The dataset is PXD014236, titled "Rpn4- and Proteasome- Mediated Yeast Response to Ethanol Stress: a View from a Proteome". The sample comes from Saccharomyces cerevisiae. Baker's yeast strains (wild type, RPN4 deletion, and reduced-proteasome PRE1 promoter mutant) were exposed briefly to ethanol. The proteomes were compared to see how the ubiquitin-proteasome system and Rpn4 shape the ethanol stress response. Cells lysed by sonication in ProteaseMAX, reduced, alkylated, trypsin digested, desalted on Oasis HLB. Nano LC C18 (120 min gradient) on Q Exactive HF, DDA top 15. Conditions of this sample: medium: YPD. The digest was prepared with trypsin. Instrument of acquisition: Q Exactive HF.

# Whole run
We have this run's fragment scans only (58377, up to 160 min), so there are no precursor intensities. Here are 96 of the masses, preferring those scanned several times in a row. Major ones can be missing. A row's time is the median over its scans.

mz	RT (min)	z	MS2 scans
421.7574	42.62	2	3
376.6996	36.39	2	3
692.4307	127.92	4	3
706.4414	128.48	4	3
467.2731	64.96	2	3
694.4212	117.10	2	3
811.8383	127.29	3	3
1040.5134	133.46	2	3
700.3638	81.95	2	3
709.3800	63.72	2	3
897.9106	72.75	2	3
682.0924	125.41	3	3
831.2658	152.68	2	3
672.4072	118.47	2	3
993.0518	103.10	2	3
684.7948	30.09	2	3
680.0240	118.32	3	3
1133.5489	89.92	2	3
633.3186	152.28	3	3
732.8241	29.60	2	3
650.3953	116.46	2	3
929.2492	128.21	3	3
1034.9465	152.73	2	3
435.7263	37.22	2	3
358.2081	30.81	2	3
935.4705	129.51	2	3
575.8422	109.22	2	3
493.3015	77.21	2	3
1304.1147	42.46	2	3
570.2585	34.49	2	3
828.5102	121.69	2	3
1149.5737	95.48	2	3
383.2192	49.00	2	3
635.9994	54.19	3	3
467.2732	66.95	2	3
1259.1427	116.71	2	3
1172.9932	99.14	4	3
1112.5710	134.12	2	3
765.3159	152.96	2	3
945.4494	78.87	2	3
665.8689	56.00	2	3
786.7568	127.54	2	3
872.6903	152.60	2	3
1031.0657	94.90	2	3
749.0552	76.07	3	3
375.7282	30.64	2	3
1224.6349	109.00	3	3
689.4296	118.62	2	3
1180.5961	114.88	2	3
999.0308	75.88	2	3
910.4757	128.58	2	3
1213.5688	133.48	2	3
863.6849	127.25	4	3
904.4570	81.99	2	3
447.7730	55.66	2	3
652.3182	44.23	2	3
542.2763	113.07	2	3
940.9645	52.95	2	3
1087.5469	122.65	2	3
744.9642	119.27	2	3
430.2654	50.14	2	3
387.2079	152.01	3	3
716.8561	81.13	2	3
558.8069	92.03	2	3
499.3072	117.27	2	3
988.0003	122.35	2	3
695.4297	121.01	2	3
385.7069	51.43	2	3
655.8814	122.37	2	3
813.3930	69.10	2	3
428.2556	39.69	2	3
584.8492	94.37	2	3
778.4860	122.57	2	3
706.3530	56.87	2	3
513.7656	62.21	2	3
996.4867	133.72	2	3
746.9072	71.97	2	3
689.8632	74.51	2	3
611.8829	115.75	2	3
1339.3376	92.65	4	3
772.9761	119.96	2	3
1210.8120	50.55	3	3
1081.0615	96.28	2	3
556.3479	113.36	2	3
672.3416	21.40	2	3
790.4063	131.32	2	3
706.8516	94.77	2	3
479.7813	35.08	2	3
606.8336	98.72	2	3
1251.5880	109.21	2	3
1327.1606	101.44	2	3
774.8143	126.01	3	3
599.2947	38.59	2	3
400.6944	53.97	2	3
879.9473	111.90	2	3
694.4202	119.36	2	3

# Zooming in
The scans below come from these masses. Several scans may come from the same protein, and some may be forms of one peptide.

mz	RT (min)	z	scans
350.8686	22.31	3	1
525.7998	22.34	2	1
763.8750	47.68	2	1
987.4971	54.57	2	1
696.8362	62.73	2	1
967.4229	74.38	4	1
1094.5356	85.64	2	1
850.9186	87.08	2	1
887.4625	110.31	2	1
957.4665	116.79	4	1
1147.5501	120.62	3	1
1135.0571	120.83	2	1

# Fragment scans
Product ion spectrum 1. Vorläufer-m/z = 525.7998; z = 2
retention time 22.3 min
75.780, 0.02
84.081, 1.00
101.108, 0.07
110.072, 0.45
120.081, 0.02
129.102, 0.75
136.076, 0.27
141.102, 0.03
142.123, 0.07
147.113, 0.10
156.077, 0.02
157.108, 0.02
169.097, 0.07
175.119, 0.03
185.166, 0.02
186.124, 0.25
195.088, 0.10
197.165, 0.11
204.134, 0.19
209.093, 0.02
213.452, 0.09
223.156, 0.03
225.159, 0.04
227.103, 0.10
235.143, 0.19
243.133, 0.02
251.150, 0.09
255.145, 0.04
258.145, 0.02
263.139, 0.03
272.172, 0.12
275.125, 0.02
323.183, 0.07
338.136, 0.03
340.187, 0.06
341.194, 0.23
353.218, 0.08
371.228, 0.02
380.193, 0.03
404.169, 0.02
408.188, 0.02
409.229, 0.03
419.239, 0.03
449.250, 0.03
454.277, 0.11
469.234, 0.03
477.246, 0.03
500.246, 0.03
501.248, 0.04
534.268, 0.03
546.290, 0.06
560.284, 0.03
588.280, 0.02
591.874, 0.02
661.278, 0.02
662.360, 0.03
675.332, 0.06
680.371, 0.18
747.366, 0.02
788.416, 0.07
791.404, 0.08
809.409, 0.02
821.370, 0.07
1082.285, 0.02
Assigned peaks: 147.113 -> y1 +K; 204.134 -> y2 +G; 341.194 -> y3 +H; 454.277 -> y4 +L; 680.371 -> y6 +PE; 809.409 -> y7 +E; 371.228 -> b3 +KLE; 129.102 -> y1-H2O; 186.124 -> y2-H2O; 323.183 -> y3-H2O; 662.360 -> y6-H2O; 791.404 -> y7-H2O; 225.159 -> b2-NH3; 353.218 -> b3-H2O; 101.108 -> a1; 340.187 -> internal LEP; 380.193 -> internal ELH; 477.246 -> internal PELH; 534.268 -> internal PELHG; 84.081 -> imm. K-NH3; 110.072 -> imm. H
Likeliest peptide: KLEPELHGK, firm

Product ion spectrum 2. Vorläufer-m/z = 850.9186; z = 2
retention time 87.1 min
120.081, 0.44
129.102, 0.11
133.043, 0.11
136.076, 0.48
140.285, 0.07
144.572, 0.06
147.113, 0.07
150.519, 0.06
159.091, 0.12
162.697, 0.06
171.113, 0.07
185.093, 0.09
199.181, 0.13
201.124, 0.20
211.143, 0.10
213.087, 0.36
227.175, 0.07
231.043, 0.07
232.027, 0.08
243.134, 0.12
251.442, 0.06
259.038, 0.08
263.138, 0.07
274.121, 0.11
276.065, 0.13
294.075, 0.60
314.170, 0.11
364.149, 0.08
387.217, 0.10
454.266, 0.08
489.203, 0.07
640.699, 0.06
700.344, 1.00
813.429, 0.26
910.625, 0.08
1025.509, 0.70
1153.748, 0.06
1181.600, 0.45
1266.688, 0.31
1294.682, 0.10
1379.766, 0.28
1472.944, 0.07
Assigned peaks: 294.075 -> y2 +C(+57.02)D; 387.217 -> b3 +VMR; 700.344 -> b6 +PTD; 813.429 -> b7 +I; 1025.509 -> b9 +PD; 1181.600 -> b11 +VG; 1294.682 -> b12 +L; 276.065 -> y2-H2O; 1266.688 -> a12; 171.113 -> internal GL; 185.093 -> internal PD-CO; 199.181 -> internal LL-CO; 211.143 -> internal IP; 213.087 -> internal PD; 227.175 -> internal LL; 274.121 -> internal LC(+57.02); 133.043 -> imm. C(cam)
Likeliest peptide: VMRPTDIPDVGLLC(+57.02)D, firm

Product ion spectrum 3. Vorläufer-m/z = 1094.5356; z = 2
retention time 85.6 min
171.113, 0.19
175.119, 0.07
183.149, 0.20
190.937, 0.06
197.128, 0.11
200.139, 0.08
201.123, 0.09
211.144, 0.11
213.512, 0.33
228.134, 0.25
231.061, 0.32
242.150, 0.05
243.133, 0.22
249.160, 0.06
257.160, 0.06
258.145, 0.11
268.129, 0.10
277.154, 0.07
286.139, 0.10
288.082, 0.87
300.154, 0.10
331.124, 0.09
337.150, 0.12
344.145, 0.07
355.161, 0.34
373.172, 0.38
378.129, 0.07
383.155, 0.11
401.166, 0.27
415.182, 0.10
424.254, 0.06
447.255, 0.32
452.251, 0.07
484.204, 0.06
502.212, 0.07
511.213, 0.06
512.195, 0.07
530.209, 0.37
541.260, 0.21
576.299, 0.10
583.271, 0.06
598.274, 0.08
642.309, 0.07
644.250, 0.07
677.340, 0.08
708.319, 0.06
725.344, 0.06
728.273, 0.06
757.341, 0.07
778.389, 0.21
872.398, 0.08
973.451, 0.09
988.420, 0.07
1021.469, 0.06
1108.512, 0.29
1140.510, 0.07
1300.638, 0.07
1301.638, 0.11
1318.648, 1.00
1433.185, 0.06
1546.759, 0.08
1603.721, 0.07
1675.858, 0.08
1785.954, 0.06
Assigned peaks: 447.255 -> y4; 576.299 -> y5 +E; 677.340 -> y6 +T; 778.389 -> y7 +T; 1021.469 -> y9 +NE; 1108.512 -> y10 +S; 1318.648 -> y12 +PI; 231.061 -> b2 +DD; 288.082 -> b3 +G; 401.166 -> b4 +I; 530.209 -> b5 +E; 757.341 -> b7 +IN; 257.160 -> y2-H2O; 258.145 -> y2-NH3; 1300.638 -> y12-H2O; 383.155 -> b4-H2O; 512.195 -> b5-H2O; 373.172 -> a4; 502.212 -> a5; 171.113 -> internal GI; 183.149 -> internal LP-CO; 200.139 -> internal IN-CO; 201.123 -> internal IS; 211.144 -> internal LP; 228.134 -> internal IN; 243.133 -> internal IE; 286.139 -> internal DGI; 300.154 -> internal GIE; 331.124 -> internal SNE; 415.182 -> internal DGIE; 541.260 -> internal PISNE; 642.309 -> internal PISNET
Likeliest peptide: DDGIEINLPISNETTETAQK, firm

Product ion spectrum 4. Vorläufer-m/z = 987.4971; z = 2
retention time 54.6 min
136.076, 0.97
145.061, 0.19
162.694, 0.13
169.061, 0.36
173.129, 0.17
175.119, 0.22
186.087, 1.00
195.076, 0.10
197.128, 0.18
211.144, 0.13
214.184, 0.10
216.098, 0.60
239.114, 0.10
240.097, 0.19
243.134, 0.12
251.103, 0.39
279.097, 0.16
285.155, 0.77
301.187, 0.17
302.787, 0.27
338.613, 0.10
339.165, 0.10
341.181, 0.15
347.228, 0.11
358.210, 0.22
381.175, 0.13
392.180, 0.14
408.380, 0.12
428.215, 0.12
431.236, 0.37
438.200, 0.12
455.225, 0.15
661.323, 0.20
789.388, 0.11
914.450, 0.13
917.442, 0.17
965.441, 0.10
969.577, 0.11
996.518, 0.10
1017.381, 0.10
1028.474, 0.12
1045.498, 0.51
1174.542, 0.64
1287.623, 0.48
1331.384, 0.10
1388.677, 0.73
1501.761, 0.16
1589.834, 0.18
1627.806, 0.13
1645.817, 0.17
Assigned peaks: 175.119 -> y1 +R; 431.236 -> y3 +QQ; 661.323 -> y5 +TE; 789.388 -> y6 +Q; 917.442 -> y7 +Q; 1045.498 -> y8 +Q; 1174.542 -> y9 +E; 1287.623 -> y10 +L; 1388.677 -> y11 +T; 1501.761 -> y12 +I; 1645.817 -> y14 +GS; 145.061 -> b2 +SG; 216.098 -> b3 +A; 1028.474 -> y8-NH3; 1627.806 -> y14-H2O; 455.225 -> b6-H2O; 243.134 -> internal LE
Likeliest peptide: SGALGSITLEQQQTEQQR, firm

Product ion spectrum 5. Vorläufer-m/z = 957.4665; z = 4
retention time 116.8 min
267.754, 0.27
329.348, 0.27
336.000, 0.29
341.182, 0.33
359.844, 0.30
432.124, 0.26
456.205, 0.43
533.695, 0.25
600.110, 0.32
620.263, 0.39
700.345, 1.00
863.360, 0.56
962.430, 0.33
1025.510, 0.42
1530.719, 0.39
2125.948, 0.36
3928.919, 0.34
Assigned peaks: 620.263 -> y5; 863.360 -> y7 +GW; 962.430 -> y8 +V; 1530.719 -> y13; 700.345 -> b6; 1025.510 -> b9 +IPD; 341.182 -> internal PDK; 456.205 -> internal DPDK
Likeliest peptide: VMRPTDIPDVGLLC(+57.02)DLLWSDPDKDIVGWSENDR, tentative

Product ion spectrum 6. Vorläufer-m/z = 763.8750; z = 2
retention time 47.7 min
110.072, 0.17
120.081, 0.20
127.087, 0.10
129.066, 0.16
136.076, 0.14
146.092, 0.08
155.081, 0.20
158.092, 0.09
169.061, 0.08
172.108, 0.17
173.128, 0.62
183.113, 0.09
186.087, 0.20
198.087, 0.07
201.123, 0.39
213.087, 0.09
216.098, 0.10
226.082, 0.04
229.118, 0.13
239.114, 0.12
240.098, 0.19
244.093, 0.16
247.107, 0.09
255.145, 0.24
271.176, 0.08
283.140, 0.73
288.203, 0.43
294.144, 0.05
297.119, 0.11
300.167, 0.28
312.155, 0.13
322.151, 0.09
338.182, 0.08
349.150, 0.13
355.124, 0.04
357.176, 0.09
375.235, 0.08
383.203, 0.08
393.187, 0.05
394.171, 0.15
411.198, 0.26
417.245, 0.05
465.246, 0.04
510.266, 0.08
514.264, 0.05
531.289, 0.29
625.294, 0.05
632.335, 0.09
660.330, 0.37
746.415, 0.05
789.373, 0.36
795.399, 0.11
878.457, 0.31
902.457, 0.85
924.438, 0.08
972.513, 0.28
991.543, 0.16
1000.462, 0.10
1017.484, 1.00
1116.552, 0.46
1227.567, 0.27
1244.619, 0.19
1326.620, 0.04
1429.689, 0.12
Assigned peaks: 288.203 -> y2 +IR; 417.245 -> y3 +E; 531.289 -> y4 +N; 660.330 -> y5 +E; 789.373 -> y6 +E; 902.457 -> y7 +L; 1017.484 -> y8 +D; 1116.552 -> y9 +V; 1244.619 -> y10 +Q; 1429.689 -> y12 +GQ; 155.081 -> b2 +PG; 283.140 -> b3 +Q; 411.198 -> b4 +Q; 510.266 -> b5 +V; 625.294 -> b6 +D; 158.092 -> y1-NH3; 271.176 -> y2-NH3; 514.264 -> y4-NH3; 1000.462 -> y8-NH3; 393.187 -> b4-H2O; 394.171 -> b4-NH3; 127.087 -> a2; 255.145 -> a3; 383.203 -> a4; 186.087 -> internal GQ; 201.123 -> internal DL-CO; 216.098 -> internal EN-CO; 226.082 -> internal EN-H2O; 229.118 -> internal DL; 244.093 -> internal EN; 357.176 -> internal NEI
Likeliest peptide: PGQQVDLEENEIR, firm

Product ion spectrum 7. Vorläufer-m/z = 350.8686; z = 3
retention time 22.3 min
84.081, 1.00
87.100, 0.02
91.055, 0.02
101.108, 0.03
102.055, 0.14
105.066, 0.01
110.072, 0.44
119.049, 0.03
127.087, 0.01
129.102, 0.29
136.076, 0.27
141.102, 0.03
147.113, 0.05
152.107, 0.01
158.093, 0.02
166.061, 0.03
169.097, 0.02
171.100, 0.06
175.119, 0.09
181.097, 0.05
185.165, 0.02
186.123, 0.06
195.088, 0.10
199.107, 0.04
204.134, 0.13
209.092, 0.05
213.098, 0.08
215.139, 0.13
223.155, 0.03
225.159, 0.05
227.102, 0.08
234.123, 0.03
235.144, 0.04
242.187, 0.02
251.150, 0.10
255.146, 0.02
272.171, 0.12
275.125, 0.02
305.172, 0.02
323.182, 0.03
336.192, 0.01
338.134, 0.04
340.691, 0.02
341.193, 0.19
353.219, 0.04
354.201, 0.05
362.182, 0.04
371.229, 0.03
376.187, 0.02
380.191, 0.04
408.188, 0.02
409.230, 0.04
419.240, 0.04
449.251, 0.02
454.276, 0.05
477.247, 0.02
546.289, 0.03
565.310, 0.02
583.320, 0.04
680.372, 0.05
The same neutral mass as scan 1, in a different charge state and at about the same time. Recurring here: scan 1's b3, y1, y2, y3, y4 and y6.
Assigned peaks: 147.113 -> y1 +K; 204.134 -> y2 +G; 341.193 -> y3 +H; 171.100 -> y3^2+; 454.276 -> y4 +L; 583.320 -> y5 +E; 680.372 -> y6 +P; 340.691 -> y6^2+; 242.187 -> b2 +KL; 371.229 -> b3 +E; 129.102 -> y1-H2O; 186.123 -> y2-H2O; 323.182 -> y3-H2O; 565.310 -> y5-H2O; 225.159 -> b2-NH3; 353.219 -> b3-H2O; 354.201 -> b3-NH3; 101.108 -> a1; 362.182 -> internal ELH-H2O; 380.191 -> internal ELH; 477.247 -> internal PELH; 84.081 -> imm. K-NH3; 102.055 -> imm. E; 110.072 -> imm. H
Likeliest peptide: KLEPELHGK, firm

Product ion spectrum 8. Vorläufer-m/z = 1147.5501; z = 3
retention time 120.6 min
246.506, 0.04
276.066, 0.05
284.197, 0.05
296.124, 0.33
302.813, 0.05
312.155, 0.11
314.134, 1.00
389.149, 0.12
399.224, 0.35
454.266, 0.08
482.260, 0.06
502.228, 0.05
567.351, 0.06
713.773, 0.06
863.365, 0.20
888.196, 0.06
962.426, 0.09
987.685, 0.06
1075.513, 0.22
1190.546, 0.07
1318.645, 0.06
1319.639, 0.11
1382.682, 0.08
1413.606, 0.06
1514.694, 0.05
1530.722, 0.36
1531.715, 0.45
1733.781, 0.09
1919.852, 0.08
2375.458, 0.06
Assigned peaks: 863.365 -> y7; 962.426 -> y8 +V; 1075.513 -> y9 +I; 1190.546 -> y10 +D; 1318.645 -> y11 +K; 1530.722 -> y13 +PD; 314.134 -> b3 +PTD; 296.124 -> b3-H2O; 276.066 -> internal C(+57.02)D; 284.197 -> internal GLL; 312.155 -> internal PDV; 389.149 -> internal LC(+57.02)D; 482.260 -> internal PDVGL; 502.228 -> internal LWSD; 1531.715 -> y13 13C
Likeliest peptide: PTDIPDVGLLC(+57.02)DLLWSDPDKDIVGWSENDR, tentative

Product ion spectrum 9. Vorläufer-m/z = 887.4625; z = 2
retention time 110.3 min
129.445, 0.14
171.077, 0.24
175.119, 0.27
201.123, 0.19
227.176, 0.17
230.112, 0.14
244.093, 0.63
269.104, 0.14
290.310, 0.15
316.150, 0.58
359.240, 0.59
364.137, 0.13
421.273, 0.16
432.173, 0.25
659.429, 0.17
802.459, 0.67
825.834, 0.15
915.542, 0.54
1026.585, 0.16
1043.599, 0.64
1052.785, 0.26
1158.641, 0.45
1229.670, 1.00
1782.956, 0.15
Assigned peaks: 175.119 -> y1 +R; 359.240 -> y3 +AI; 802.459 -> y7; 915.542 -> y8 +L; 1043.599 -> y9 +Q; 1158.641 -> y10 +D; 1229.670 -> y11 +A; 432.173 -> b4; 1026.585 -> y9-NH3; 171.077 -> b2-H2O; 230.112 -> internal TQ; 244.093 -> internal QD
Likeliest peptide: STQDLADQLMQAIAIR, firm

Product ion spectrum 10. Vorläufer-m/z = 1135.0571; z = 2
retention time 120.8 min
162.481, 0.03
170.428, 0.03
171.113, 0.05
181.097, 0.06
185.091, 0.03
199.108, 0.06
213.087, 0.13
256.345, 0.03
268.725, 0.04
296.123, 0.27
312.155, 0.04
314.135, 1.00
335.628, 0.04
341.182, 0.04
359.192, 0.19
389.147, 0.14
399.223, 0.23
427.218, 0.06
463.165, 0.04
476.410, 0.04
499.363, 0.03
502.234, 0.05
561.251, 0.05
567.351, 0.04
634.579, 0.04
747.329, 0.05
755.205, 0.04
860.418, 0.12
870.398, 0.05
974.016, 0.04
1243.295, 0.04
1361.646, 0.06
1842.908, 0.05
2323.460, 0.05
Assigned peaks: 359.192 -> y3 +PDK; 561.251 -> y5 +SD; 747.329 -> y6 +W; 860.418 -> y7 +L; 1361.646 -> y11; 1842.908 -> y16; 199.108 -> b2 +PT; 314.135 -> b3 +D; 427.218 -> b4 +I; 341.182 -> y3-H2O; 181.097 -> b2-H2O; 296.123 -> b3-H2O; 171.113 -> a2; 399.223 -> a4; 185.091 -> internal PD-CO; 213.087 -> internal PD; 312.155 -> internal PDV; 389.147 -> internal LC(+57.02)D; 502.234 -> internal LLC(+57.02)D
Likeliest peptide: PTDIPDVGLLC(+57.02)DLLWSDPDK, good

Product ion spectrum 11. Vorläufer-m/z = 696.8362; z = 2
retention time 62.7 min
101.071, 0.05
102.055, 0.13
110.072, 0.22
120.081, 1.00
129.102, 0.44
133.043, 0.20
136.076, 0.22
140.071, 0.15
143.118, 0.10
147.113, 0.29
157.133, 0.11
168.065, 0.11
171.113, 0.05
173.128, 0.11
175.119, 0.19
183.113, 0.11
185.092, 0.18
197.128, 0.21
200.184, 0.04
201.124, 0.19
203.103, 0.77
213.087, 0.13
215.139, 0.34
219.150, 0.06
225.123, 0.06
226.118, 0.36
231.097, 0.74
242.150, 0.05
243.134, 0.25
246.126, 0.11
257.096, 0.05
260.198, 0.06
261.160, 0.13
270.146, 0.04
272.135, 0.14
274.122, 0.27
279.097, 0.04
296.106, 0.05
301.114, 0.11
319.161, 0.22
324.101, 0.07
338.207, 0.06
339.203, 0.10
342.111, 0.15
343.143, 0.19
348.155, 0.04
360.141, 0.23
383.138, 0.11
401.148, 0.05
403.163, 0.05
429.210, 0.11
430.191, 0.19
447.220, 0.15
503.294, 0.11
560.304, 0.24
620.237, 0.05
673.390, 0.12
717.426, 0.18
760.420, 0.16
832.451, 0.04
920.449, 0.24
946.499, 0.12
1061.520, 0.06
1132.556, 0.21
Assigned peaks: 147.113 -> y1 +K; 319.161 -> y3 +GD; 447.220 -> y4 +Q; 560.304 -> y5 +L; 673.390 -> y6 +I; 760.420 -> y7 +S; 920.449 -> y8 +C(+57.02); 231.097 -> b2 +TE; 360.141 -> b3 +E; 129.102 -> y1-H2O; 429.210 -> y4-H2O; 430.191 -> y4-NH3; 213.087 -> b2-H2O; 203.103 -> a2; 301.114 -> internal QGD; 403.163 -> internal EIC(+57.02); 101.071 -> imm. Q; 102.055 -> imm. E; 133.043 -> imm. C(cam)
Likeliest peptide: TEEIC(+57.02)SILQGDK, firm

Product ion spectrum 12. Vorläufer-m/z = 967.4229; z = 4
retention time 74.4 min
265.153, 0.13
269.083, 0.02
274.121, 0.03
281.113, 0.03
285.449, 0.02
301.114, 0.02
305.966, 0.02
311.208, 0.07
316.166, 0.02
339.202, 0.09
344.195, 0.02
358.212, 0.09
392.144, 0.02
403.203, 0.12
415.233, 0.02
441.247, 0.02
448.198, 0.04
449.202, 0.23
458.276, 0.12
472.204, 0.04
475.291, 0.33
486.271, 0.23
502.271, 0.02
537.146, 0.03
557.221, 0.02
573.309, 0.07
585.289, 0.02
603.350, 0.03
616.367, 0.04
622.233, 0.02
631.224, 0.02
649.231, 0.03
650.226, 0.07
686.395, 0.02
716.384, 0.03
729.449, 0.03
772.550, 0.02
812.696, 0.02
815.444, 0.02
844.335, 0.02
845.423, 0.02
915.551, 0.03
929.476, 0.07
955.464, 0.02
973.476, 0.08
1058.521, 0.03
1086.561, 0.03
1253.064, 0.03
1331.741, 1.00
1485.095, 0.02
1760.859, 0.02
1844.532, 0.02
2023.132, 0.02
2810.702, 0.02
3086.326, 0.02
Assigned peaks: 403.203 -> y4; 502.271 -> y5 +V; 573.309 -> y6 +A; 686.395 -> y7 +I; 815.444 -> y8 +E; 929.476 -> y9 +N; 1058.521 -> y10 +E; 1253.064 -> y23^2+; 448.198 -> b3 +NFW; 585.289 -> y11-NH3^2+
Likeliest peptide: NFWSGFSSFDNAAENDSNDKDENSKENEIAVGGNR isolated at M+2, good

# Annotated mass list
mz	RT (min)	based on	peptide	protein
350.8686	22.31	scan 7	KLEPELHGK	FSF1
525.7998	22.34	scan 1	KLEPELHGK	FSF1
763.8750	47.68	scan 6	PGQQVDLEENEIR	GLC7
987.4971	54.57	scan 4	SGALGSITLEQQQTEQQR	CDC39
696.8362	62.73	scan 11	TEEIC(+57.02)SILQGDK	DOS2
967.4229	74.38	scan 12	NFWSGFSSFDNAAENDSNDKDENSKENEIAVGGNR isolated at M+2	DOS2
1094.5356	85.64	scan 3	DDGIEINLPISNETTETAQK	DOS2
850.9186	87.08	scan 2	VMRPTDIPDVGLLC(+57.02)D	GLC7
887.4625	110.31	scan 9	STQDLADQLMQAIAIR	CDC39
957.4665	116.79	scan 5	VMRPTDIPDVGLLC(+57.02)DLLWSDPDKDIVGWSENDR (uncertain)	GLC7, if the peptide is right
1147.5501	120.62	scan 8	PTDIPDVGLLC(+57.02)DLLWSDPDKDIVGWSENDR (uncertain)	GLC7, if the peptide is right
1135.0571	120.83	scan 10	PTDIPDVGLLC(+57.02)DLLWSDPDK	GLC7

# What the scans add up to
- Scans 2, 6 and 10: 3 peptides of Serine/threonine-protein phosphatase PP1-2 (GLC7, P32598). These scans cover residues 23-35 and 188-210 of its 312 residues. Scans 5 and 8 may belong here too.
- Scans 3, 11 and 12: 3 peptides of Protein DOS2 (DOS2, P54858). These scans cover residues 73-92, 119-153 and 186-197 of its 310 residues.
- Scans 4 and 9: 2 peptides of General negative regulator of transcription subunit 1 (CDC39, P25655). These scans cover residues 999-1016 and 1209-1224 of its 2108 residues.